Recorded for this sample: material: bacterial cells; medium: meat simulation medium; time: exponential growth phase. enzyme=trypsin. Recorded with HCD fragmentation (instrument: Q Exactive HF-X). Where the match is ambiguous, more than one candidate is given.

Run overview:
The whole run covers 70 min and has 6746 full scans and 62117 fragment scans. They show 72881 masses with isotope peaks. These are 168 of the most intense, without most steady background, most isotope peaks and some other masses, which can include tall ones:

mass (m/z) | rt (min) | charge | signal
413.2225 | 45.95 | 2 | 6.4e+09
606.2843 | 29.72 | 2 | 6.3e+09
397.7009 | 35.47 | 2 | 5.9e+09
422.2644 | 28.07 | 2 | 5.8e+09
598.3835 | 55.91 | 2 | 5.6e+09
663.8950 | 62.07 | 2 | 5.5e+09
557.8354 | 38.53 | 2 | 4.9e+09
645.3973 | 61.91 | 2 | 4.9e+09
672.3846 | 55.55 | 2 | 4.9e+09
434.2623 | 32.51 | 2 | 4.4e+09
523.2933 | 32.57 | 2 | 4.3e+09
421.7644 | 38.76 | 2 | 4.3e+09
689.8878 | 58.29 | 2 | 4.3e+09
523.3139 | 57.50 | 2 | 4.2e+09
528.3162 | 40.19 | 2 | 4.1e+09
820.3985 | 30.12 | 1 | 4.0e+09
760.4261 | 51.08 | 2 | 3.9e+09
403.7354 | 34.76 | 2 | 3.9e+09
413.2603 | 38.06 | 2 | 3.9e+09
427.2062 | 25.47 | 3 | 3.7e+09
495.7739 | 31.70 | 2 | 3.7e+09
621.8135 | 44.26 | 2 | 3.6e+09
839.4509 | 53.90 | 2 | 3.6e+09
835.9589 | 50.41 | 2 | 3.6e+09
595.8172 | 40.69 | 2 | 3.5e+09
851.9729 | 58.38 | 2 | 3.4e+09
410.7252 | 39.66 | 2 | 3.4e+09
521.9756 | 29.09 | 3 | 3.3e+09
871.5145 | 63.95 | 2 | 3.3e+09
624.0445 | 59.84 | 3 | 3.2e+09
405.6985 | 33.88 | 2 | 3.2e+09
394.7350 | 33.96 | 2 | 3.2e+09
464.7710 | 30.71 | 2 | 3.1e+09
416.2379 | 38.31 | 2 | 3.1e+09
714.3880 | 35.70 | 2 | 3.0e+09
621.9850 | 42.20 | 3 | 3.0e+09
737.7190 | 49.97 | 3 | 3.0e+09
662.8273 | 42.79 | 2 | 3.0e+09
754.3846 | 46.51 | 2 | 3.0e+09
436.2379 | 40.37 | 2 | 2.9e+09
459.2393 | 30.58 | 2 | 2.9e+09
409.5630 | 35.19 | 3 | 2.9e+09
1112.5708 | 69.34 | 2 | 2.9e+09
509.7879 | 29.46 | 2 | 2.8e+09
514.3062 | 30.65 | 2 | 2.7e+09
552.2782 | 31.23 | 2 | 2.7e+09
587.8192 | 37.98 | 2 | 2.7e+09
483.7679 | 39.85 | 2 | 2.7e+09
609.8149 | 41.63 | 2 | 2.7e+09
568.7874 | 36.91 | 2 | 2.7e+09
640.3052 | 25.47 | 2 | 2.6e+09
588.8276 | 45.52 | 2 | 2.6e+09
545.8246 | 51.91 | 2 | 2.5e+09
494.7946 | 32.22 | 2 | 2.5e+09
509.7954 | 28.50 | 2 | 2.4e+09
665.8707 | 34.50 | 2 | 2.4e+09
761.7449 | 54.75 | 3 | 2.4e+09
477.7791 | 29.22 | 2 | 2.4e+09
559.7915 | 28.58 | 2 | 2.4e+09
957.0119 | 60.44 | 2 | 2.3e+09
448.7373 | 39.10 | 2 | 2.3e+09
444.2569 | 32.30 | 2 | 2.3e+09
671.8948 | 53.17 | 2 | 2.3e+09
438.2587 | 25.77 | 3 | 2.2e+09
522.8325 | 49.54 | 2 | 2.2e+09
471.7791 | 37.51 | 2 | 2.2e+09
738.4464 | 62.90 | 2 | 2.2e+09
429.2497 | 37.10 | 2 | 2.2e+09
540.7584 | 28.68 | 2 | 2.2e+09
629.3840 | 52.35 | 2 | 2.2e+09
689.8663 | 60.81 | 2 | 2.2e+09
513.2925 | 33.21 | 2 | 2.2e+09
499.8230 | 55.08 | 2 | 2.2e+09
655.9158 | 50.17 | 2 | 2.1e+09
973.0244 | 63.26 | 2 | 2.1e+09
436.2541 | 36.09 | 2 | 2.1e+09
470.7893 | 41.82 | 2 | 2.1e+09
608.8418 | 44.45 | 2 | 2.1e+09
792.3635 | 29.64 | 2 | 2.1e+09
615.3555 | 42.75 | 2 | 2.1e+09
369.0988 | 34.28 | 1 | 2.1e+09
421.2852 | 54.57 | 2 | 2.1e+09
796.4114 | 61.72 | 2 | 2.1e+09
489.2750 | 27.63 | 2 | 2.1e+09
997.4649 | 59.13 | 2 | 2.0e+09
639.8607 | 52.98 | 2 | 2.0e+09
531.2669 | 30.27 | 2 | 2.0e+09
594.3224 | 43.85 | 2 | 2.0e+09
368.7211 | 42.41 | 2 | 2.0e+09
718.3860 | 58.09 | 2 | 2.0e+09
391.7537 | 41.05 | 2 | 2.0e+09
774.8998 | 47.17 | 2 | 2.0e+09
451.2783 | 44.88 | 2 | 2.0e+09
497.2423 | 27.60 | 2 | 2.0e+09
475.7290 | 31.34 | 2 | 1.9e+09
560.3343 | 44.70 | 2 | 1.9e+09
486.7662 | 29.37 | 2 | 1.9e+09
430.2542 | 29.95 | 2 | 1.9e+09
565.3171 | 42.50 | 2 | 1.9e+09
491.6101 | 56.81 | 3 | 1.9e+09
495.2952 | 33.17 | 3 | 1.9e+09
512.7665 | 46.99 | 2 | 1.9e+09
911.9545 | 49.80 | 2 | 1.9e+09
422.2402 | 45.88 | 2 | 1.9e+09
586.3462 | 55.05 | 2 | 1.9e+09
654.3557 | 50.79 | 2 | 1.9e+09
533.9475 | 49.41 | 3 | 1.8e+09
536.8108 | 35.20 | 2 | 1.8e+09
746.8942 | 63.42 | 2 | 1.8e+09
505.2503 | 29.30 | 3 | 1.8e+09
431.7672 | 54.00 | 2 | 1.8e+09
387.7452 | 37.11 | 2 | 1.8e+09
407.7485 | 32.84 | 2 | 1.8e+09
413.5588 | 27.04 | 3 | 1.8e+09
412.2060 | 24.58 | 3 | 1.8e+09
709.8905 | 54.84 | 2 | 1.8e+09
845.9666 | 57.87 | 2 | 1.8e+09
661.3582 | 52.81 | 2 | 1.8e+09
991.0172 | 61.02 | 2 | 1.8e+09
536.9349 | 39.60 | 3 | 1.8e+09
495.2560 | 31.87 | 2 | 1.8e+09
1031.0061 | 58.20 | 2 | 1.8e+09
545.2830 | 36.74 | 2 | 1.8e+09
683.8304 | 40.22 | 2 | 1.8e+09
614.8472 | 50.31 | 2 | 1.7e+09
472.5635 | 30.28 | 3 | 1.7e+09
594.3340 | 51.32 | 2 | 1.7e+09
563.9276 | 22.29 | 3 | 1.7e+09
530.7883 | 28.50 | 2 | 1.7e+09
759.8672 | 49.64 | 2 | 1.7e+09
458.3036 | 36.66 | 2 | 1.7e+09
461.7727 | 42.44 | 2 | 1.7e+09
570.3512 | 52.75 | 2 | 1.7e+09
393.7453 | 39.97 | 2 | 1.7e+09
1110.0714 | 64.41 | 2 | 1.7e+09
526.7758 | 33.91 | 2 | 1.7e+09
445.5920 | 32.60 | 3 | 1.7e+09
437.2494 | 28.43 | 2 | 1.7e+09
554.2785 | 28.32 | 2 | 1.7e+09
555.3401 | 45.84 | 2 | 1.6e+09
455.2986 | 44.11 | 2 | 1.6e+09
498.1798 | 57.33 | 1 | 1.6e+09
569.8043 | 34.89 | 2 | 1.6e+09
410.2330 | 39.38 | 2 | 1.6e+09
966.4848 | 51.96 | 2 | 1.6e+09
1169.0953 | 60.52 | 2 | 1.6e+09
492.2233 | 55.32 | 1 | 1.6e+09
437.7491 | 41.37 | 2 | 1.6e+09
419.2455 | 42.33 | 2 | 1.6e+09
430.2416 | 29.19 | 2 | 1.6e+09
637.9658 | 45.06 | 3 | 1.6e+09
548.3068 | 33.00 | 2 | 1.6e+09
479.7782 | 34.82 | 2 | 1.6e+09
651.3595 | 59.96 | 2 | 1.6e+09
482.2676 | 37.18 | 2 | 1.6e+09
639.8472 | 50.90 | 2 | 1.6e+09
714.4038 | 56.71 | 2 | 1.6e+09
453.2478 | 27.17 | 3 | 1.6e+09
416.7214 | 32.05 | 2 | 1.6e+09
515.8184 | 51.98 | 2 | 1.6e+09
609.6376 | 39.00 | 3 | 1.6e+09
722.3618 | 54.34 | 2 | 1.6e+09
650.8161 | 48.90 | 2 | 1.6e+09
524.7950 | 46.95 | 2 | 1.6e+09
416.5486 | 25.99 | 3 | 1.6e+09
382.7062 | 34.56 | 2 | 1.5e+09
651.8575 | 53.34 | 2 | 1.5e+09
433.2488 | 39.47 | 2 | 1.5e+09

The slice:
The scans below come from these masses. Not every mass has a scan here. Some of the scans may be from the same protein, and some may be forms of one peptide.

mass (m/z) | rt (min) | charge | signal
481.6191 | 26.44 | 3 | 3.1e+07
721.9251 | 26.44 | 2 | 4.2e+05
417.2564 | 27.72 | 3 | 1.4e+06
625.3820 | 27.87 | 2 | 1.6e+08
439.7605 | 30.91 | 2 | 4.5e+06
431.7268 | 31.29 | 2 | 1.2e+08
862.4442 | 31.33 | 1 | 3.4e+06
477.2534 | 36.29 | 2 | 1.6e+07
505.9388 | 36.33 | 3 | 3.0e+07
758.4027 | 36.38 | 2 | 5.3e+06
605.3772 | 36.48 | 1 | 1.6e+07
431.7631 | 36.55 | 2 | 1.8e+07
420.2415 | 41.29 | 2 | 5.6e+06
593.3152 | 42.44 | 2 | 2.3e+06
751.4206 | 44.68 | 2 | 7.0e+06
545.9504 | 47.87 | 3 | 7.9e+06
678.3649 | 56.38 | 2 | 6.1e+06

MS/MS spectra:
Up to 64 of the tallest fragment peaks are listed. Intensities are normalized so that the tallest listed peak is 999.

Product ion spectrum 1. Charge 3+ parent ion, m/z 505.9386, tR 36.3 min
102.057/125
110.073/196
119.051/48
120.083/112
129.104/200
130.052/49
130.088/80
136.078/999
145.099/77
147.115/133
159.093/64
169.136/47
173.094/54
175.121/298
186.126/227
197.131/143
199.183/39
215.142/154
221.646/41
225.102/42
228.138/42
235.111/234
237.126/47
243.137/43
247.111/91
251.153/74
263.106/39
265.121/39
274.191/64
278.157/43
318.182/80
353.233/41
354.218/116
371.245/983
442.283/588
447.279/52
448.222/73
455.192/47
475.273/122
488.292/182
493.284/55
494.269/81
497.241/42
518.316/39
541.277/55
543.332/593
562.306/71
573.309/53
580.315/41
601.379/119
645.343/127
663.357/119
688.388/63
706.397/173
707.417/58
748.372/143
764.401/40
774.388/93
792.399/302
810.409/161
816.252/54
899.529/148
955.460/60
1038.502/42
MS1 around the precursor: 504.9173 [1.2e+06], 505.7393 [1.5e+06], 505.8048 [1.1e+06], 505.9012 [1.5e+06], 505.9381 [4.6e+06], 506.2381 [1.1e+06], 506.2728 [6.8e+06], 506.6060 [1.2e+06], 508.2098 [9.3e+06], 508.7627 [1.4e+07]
What it could be:
#1 EIIHSTEYTAPVR - 0.99
Protein: DsbA family oxidoreductase (MX635_02250, A0AAW8R6Z8)
Fragment ions: [(175.121, "y1"), (274.191, "y2"), (371.245, "y3"), (186.126, "y3^2"), (442.283, "y4"), (221.646, "y4^2"), (543.332, "y5"), (706.397, "y6"), (243.137, "b2"), (493.284, "b4"), (580.315, "b5"), (810.409, "b7"), (353.233, "y3-18"), (354.218, "y3-17"), (688.388, "y6-18"), (475.273, "b4-18"), (562.306, "b5-18"), (663.357, "b6-18"), (792.399, "b7-18"), (955.460, "b8-18"), (102.057, "a1"), (215.142, "a2"), (145.099, "internal TA-28"), (169.136, "internal PV-28"), (173.094, "internal TA"), (197.131, "internal PV"), (225.102, "internal HS"), (237.126, "internal YT-28"), (247.111, "internal YT-18"), (251.153, "internal IH"), (265.121, "internal YT"), (455.192, "internal HSTE"), (110.073, "immonium H"), (136.078, "immonium Y")]
Probably mixed in: EHNC[Carbamidomethyl]DC[Carbamidomethyl]VIGLGGGK (3+), giving y1 147.115, y4 318.182, y6 488.292, y7 601.379, b6 816.252

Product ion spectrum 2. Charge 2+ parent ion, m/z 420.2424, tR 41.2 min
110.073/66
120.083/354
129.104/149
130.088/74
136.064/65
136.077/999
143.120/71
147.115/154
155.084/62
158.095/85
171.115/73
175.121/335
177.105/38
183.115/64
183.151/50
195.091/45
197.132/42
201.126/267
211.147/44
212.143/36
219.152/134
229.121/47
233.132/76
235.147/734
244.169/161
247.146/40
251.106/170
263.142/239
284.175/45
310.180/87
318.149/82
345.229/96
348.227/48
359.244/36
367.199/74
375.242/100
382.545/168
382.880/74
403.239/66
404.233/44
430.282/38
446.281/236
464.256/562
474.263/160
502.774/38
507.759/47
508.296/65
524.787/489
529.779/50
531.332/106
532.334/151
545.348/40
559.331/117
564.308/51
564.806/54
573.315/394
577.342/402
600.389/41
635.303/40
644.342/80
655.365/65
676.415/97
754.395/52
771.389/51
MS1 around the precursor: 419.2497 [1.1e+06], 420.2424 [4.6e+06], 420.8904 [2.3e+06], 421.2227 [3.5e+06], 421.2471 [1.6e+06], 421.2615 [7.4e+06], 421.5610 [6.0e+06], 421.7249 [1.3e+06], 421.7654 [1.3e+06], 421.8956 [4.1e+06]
What it could be: not identified

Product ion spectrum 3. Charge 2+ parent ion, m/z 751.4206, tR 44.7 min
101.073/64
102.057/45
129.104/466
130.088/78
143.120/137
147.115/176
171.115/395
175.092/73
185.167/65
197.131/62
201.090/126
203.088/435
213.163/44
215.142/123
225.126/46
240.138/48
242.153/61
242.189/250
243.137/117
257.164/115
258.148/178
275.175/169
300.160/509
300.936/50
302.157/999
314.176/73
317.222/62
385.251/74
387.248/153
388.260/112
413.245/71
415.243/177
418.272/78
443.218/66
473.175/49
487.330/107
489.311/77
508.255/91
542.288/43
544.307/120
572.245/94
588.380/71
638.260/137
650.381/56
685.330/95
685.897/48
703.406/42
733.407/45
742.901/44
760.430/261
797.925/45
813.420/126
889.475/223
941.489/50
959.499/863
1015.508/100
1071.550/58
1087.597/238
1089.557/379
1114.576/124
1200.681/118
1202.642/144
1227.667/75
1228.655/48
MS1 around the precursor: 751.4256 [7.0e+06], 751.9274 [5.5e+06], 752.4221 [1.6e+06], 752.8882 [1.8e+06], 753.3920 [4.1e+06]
What it could be:
#1 MAVIKPEMDVIQK - 0.99
Protein: Membrane protein insertase YidC (yidC, A0AAW8R8J6)
Fragment ions: [(147.115, "y1"), (275.175, "y2"), (388.260, "y3"), (487.330, "y4"), (733.407, "y6"), (959.499, "y8"), (1087.597, "y9"), (544.307, "y9^2"), (1200.681, "y10"), (650.381, "y11^2"), (685.897, "y12^2"), (203.088, "b2"), (302.157, "b3"), (415.243, "b4"), (1015.508, "b9"), (508.255, "b9^2"), (1114.576, "b10"), (1227.667, "b11"), (129.104, "y1-18"), (130.088, "y1-17"), (257.164, "y2-18"), (258.148, "y2-17"), (941.489, "y8-18"), (175.092, "a2"), (387.248, "a4"), (742.901, "prec-17^2"), (185.167, "internal VI-28"), (213.163, "internal VI"), (242.153, "internal IQ"), (242.189, "internal IK"), (473.175, "internal PEMD"), (572.245, "internal PEMDV"), (685.330, "internal PEMDVI"), (101.073, "immonium Q"), (102.057, "immonium E")]
Probably mixed in: VAEIEAEGDVATGIK (2+), giving b2 171.115, b3 300.160, y3 317.222, b4 413.245, y4 418.272, y5 489.311, b5 542.288, y6 588.380, y7 703.406, y8 760.430, y9 889.475, y11 1089.557, y12 1202.642

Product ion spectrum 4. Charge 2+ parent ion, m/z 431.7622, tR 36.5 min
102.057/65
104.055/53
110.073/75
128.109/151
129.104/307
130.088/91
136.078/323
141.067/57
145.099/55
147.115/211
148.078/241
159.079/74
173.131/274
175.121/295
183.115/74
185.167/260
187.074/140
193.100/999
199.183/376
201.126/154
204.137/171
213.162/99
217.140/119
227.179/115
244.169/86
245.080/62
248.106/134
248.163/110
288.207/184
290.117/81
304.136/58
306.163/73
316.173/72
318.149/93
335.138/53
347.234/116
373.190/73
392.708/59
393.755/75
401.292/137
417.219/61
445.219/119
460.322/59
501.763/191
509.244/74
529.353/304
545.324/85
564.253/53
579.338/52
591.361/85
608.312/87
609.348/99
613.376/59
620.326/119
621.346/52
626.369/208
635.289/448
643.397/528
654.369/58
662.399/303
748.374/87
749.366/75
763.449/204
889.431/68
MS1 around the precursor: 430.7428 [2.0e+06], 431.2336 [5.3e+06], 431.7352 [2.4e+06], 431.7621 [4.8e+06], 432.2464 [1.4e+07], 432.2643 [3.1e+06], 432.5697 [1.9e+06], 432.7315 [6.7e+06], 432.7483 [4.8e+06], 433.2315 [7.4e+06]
What it could be:
#1 VTAMIVTK - 0.99
Protein: YitT family protein (MX635_04225, A0AAW8RAQ3)
Fragment ions: [(147.115, "y1"), (248.163, "y2"), (347.234, "y3"), (460.322, "y4"), (591.361, "y5"), (662.399, "y6"), (763.449, "y7"), (201.126, "b2"), (129.104, "y1-18"), (130.088, "y1-17"), (183.115, "b2-18"), (173.131, "a2"), (244.169, "a3"), (104.055, "immonium M")]

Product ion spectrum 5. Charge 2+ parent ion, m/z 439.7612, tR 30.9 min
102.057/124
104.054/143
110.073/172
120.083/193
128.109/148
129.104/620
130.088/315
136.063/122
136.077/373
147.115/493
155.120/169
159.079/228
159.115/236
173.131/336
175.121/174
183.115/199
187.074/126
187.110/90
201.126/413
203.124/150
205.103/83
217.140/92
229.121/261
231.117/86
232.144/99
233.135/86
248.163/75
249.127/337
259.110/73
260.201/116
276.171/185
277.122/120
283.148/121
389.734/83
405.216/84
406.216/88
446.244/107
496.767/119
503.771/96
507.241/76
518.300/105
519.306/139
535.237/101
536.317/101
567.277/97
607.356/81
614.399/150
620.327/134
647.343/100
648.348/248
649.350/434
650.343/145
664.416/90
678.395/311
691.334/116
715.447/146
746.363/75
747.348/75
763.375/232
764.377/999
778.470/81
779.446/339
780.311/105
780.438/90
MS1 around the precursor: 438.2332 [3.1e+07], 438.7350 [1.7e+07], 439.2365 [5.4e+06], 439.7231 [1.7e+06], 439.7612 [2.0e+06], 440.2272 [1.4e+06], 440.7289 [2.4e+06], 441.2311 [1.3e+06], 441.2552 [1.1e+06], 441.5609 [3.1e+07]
Relative to scan 4, this peptide measures about 16.00 Da heavier. Shared peaks include that scan's b2, y1 and y2. Moved by the same mass: scan 4's y5 to 607.356, y6 to 678.395, y7 to 779.446.
What it could be:
#1 VTAM[Oxidation]IVTK - 0.99
Protein: YitT family protein (MX635_04225, A0AAW8RAQ3)
Fragment ions: [(147.115, "y1"), (248.163, "y2"), (607.356, "y5"), (678.395, "y6"), (779.446, "y7"), (201.126, "b2"), (129.104, "y1-18"), (130.088, "y1-17"), (614.399, "y6-64"), (715.447, "y7-64"), (183.115, "b2-18"), (173.131, "a2"), (104.054, "immonium M")]

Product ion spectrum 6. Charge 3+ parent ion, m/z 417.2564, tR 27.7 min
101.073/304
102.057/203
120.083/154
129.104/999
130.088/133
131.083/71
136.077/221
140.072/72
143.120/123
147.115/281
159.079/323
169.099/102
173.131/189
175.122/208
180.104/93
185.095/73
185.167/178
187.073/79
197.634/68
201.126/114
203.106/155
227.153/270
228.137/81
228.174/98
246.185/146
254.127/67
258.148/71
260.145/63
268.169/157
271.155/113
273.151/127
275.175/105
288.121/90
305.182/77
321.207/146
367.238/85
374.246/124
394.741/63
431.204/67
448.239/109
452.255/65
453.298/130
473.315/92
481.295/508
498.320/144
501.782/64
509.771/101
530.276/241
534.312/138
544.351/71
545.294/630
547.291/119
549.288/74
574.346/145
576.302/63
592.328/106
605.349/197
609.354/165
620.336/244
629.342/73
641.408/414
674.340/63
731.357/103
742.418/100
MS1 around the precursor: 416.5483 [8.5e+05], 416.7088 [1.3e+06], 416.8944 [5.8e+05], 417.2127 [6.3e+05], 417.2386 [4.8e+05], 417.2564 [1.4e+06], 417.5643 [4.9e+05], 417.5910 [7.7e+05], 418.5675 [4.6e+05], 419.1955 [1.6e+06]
What it could be:
#1 NRPIQPAVVQK - 0.99
Protein: Membrane protein insertase YidC (yidC, A0AAW8R8J6)
Fragment ions: [(147.115, "y1"), (275.175, "y2"), (374.246, "y3"), (473.315, "y4"), (544.351, "y5"), (641.408, "y6"), (321.207, "y6^2"), (271.155, "b2"), (481.295, "b4"), (609.354, "b5"), (305.182, "b5^2"), (129.104, "y1-18"), (130.088, "y1-17"), (258.148, "y2-17"), (254.127, "b2-17"), (592.328, "b5-17"), (453.298, "a4"), (268.169, "internal PAV"), (367.238, "internal PAVV"), (101.073, "immonium Q")]

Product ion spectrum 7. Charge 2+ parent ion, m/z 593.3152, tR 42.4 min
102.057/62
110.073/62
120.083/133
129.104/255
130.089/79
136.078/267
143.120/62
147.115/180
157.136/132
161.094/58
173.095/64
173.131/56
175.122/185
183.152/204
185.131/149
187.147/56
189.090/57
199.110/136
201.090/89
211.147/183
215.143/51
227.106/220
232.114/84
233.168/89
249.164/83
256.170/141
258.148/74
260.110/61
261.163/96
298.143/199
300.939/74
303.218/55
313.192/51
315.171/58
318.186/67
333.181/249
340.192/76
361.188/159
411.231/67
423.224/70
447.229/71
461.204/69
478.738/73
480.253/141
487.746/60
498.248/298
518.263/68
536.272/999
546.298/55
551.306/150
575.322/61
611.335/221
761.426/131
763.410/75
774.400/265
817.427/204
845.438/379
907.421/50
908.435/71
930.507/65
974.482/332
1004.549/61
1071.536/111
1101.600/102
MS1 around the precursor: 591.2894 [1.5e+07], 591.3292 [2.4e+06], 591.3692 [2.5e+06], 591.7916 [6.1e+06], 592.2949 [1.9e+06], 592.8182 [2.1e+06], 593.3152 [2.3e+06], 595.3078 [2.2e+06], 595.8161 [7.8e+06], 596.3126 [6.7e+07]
What it could be: not identified

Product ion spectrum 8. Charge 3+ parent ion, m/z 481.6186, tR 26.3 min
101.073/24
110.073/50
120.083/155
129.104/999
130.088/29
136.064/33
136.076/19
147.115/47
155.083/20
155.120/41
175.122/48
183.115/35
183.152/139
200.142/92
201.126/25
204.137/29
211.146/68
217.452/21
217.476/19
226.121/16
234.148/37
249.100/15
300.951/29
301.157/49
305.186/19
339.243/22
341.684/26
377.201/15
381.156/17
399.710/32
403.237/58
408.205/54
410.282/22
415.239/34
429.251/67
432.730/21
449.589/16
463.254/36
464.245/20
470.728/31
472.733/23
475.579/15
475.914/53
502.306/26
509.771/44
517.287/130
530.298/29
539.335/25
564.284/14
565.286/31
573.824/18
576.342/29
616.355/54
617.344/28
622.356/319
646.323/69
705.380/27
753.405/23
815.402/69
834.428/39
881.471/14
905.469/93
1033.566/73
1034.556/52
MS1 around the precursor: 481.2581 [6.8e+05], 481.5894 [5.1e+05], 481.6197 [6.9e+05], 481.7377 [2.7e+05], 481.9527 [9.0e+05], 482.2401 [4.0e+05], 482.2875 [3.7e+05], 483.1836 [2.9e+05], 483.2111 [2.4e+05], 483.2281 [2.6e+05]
What it could be:
#1 AKPIKAEEISAASK - 0.99
Protein: Membrane protein insertase YidC (yidC, A0AAW8R8J6)
Fragment ions: [(147.115, "y1"), (234.148, "y2"), (305.186, "y3"), (463.254, "y5"), (576.342, "y6"), (705.380, "y7"), (834.428, "y8"), (905.469, "y9"), (1033.566, "y10"), (517.287, "y10^2"), (573.824, "y11^2"), (622.356, "y12^2"), (415.239, "y12^3"), (200.142, "b2"), (410.282, "b4"), (129.104, "y1-18"), (130.088, "y1-17"), (183.115, "b2-17"), (339.243, "internal KPI")]

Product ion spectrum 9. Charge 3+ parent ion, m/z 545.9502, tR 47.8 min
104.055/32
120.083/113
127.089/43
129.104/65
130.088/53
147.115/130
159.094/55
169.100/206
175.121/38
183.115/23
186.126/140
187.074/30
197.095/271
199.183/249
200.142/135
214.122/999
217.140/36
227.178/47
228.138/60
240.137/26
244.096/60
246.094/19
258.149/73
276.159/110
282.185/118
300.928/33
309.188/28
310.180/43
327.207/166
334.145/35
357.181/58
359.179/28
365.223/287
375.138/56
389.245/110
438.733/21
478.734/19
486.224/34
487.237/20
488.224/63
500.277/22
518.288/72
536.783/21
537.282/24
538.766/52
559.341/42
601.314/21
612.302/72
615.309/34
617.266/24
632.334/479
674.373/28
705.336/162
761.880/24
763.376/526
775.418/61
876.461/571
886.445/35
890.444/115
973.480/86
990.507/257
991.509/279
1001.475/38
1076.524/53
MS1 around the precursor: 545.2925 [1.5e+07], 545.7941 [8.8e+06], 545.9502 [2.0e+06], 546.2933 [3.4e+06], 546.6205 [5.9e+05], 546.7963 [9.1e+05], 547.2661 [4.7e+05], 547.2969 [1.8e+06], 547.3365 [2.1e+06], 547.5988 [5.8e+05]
What it could be:
#1 LIGEFWDTDQQKR - 0.90
Protein: YitT family protein (MX635_04225, A0AAW8RAQ3)
Fragment ions: [(175.121, "y1"), (559.341, "y4"), (674.373, "y5"), (775.418, "y6"), (890.444, "y7"), (1076.524, "y8"), (538.766, "y8^2"), (612.302, "y9^2"), (705.336, "y11^2"), (761.880, "y12^2"), (227.178, "b2"), (199.183, "a2"), (120.083, "immonium F"), (159.094, "immonium W")]
Probably mixed in: VNLMNELEK (2+), giving y1 147.115, b2 214.122, y2 276.159, b3 327.207, y3 389.245, y4 518.288, y5 632.334, y6 763.376, y7 876.461, y8 990.507

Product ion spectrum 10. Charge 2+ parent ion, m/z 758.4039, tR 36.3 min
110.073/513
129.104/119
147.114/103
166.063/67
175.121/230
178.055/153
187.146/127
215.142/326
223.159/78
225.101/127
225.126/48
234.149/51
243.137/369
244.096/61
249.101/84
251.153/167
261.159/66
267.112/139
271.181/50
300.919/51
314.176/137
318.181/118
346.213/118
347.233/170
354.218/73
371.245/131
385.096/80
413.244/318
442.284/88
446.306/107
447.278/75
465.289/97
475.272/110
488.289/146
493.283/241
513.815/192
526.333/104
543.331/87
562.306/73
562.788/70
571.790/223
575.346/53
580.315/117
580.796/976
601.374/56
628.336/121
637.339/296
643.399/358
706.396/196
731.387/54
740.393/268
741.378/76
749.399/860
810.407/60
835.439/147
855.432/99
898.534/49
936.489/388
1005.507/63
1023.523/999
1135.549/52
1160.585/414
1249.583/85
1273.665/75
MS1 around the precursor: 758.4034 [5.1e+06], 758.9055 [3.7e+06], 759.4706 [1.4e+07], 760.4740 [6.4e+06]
Same neutral mass as scan 1, at another charge and at about the same time. Shared peaks include that scan's b4, b5, b7, y1, y3, y4, y5 and y6.
What it could be:
#1 EIIHSTEYTAPVR - 0.99
Protein: DsbA family oxidoreductase (MX635_02250, A0AAW8R6Z8)
Fragment ions: [(175.121, "y1"), (371.245, "y3"), (442.284, "y4"), (543.331, "y5"), (706.396, "y6"), (835.439, "y7"), (936.489, "y8"), (1023.523, "y9"), (1160.585, "y10"), (580.796, "y10^2"), (1273.665, "y11"), (637.339, "y11^2"), (243.137, "b2"), (493.283, "b4"), (580.315, "b5"), (810.407, "b7"), (354.218, "y3-17"), (1005.507, "y9-18"), (571.790, "y10-18^2"), (628.336, "y11-18^2"), (225.126, "b2-18"), (475.272, "b4-18"), (562.306, "b5-18"), (215.142, "a2"), (465.289, "a4"), (749.399, "prec-18^2"), (223.159, "internal IH-28"), (225.101, "internal HS"), (251.153, "internal IH"), (110.073, "immonium H")]
Probably mixed in: EHNC[Carbamidomethyl]DC[Carbamidomethyl]VIGLGGGK (2+), giving y1 147.114, y3 261.159, b2 267.112, y4 318.181, y6 488.289, y7 601.374, y12 1249.583

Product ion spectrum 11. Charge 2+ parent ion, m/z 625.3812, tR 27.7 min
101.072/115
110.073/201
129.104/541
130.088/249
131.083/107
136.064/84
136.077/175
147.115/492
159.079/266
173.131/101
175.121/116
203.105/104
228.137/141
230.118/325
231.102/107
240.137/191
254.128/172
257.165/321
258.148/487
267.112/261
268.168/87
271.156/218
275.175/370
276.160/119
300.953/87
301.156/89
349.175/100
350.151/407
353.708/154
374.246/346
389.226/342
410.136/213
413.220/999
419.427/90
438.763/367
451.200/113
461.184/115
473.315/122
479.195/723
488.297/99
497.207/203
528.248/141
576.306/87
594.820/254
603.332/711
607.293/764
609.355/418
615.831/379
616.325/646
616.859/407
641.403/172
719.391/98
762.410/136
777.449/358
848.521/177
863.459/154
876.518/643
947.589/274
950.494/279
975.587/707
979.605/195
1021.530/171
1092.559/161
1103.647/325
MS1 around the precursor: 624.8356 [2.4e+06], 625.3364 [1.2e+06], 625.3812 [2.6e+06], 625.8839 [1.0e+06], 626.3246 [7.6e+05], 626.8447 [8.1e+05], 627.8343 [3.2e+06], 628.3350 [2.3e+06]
Same neutral mass as scan 6, in a different charge state and at about the same time. The peaks in common include scan 6's b2, b5, y1, y2, y3, y4 and y6.
What it could be:
#1 NRPIQPAVVQK - 0.99
Protein: Membrane protein insertase YidC (yidC, A0AAW8R8J6)
Fragment ions: [(147.115, "y1"), (275.175, "y2"), (374.246, "y3"), (473.315, "y4"), (641.403, "y6"), (979.605, "y9"), (271.156, "b2"), (609.355, "b5"), (353.708, "b6^2"), (777.449, "b7"), (389.226, "b7^2"), (876.518, "b8"), (438.763, "b8^2"), (975.587, "b9"), (488.297, "b9^2"), (1103.647, "b10"), (129.104, "y1-18"), (130.088, "y1-17"), (257.165, "y2-18"), (258.148, "y2-17"), (254.128, "b2-17"), (848.521, "a8"), (947.589, "a9"), (268.168, "internal PAV"), (101.072, "immonium Q")]
Probably mixed in: SAAASTSVQVDSK (2+), giving b2 159.079, b3 230.118, b4 301.156, y3 349.175, y5 576.306, y7 762.410, y8 863.459, y9 950.494, y10 1021.530

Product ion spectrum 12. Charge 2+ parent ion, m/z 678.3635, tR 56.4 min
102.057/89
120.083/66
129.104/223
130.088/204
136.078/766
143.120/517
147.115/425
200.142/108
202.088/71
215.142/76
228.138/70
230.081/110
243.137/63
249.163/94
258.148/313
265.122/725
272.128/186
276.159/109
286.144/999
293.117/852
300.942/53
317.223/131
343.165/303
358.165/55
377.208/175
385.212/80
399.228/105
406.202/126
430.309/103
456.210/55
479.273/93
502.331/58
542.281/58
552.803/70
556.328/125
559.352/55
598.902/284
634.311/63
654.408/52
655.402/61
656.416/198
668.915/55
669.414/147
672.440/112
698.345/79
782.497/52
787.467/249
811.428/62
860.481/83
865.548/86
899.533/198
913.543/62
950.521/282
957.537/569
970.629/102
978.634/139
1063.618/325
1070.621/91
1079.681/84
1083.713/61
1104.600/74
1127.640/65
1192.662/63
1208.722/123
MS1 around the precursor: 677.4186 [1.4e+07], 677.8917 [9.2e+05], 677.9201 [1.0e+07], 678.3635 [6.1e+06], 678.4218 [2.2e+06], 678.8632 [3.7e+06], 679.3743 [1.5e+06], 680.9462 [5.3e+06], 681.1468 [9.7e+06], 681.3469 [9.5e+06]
What it could be:
#1 YELYDLEIAVK - 0.90
Protein: YitT family protein (MX635_04225, A0AAW8RAQ3)
Fragment ions: [(147.115, "y1"), (317.223, "y3"), (430.309, "y4"), (559.352, "y5"), (672.440, "y6"), (787.467, "y7"), (1063.618, "y9"), (1192.662, "y10"), (293.117, "b2"), (406.202, "b3"), (129.104, "y1-18"), (130.088, "y1-17"), (265.122, "a2"), (358.165, "internal DLE"), (102.057, "immonium E"), (136.078, "immonium Y")]
Probably mixed in: NIDVMLLGPQVR (2+), giving b2 228.138, b3 343.165, y5 556.328, y6 669.414, y7 782.497, y8 913.543, y10 1127.640

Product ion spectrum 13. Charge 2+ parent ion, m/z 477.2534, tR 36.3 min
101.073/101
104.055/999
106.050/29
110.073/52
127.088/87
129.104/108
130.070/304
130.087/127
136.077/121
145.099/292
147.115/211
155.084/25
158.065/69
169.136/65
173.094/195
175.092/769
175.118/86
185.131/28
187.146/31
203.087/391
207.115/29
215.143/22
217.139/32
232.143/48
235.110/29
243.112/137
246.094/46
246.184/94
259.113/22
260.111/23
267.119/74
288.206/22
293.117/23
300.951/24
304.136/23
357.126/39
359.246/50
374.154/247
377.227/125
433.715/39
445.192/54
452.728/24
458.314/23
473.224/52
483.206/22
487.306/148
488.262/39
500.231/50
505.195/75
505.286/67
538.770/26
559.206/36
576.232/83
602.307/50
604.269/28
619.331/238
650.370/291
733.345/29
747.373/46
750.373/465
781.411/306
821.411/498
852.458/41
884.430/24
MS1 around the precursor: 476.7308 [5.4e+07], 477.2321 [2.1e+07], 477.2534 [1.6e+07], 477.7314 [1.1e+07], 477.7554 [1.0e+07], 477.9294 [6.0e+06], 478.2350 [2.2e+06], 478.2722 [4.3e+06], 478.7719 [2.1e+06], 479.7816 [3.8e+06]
What it could be:
#1 TAMYQAIR - 0.99
Protein: Membrane protein insertase YidC (yidC, A0AAW8R8J6)
Fragment ions: [(288.206, "y2"), (359.246, "y3"), (487.306, "y4"), (650.370, "y5"), (781.411, "y6"), (852.458, "y7"), (173.094, "b2"), (304.136, "b3"), (155.084, "b2-18"), (145.099, "a2"), (101.073, "immonium Q"), (104.055, "immonium M"), (136.077, "immonium Y")]

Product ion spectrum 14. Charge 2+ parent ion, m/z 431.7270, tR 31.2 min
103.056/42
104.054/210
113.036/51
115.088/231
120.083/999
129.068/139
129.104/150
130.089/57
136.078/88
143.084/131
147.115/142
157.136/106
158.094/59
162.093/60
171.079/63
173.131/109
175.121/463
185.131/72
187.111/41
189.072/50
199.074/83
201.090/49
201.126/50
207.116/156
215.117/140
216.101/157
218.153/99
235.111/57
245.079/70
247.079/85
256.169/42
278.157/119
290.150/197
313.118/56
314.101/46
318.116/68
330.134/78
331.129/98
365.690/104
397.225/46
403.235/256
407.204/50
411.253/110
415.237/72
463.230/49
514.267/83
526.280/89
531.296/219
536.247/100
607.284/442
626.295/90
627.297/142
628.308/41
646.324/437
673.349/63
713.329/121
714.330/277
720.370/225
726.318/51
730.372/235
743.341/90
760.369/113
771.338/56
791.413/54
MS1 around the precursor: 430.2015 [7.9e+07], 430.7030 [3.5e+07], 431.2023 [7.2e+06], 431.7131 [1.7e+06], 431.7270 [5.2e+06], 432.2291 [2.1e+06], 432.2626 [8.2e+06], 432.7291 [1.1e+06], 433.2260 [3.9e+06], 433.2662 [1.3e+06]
What it could be:
#1 AAIAEEMK - 0.99
Protein: Membrane protein insertase YidC (yidC, A0AAW8R8J6)
Fragment ions: [(147.115, "y1"), (278.157, "y2"), (407.204, "y3"), (536.247, "y4"), (607.284, "y5"), (720.370, "y6"), (791.413, "y7"), (143.084, "b2"), (256.169, "b3"), (129.104, "y1-18"), (130.089, "y1-17"), (115.088, "a2"), (330.134, "internal AEE"), (104.054, "immonium M")]

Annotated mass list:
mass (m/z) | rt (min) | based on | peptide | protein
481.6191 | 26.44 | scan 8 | AKPIKAEEISAASK | yidC
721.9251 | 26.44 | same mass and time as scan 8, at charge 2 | AKPIKAEEISAASK | yidC
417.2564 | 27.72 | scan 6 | NRPIQPAVVQK | yidC
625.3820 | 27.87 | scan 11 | NRPIQPAVVQK | yidC
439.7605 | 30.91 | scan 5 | VTAM[Oxidation]IVTK | YitT family protein (A0AAW8RAQ3)
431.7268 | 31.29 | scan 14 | AAIAEEMK | yidC
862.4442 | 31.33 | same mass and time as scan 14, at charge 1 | AAIAEEMK | yidC
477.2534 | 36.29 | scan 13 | TAMYQAIR | yidC
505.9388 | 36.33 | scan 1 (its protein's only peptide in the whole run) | EIIHSTEYTAPVR | DsbA family oxidoreductase (A0AAW8R6Z8) (rests on one peptide)
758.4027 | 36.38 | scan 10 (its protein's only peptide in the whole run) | EIIHSTEYTAPVR | DsbA family oxidoreductase (A0AAW8R6Z8) (rests on one peptide)
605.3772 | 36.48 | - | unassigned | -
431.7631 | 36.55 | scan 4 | VTAMIVTK | YitT family protein (A0AAW8RAQ3)
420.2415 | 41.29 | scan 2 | unassigned | -
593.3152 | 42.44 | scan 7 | unassigned | -
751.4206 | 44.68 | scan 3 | MAVIKPEMDVIQK | yidC
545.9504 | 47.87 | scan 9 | LIGEFWDTDQQKR | YitT family protein (A0AAW8RAQ3)
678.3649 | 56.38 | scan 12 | YELYDLEIAVK | YitT family protein (A0AAW8RAQ3)

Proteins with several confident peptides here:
- Scans 3, 6, 8, 11, 13 and 14: 5 peptides of Membrane protein insertase YidC (yidC, A0AAW8R8J6). These scans cover residues 92-104, 150-157 and 256-288 of its 305 residues.
- Scans 4, 5, 9 and 12: 3 peptides of YitT family protein (MX635_04225, A0AAW8RAQ3). These scans cover residues 207-214, 255-265 and 281-293 of its 298 residues.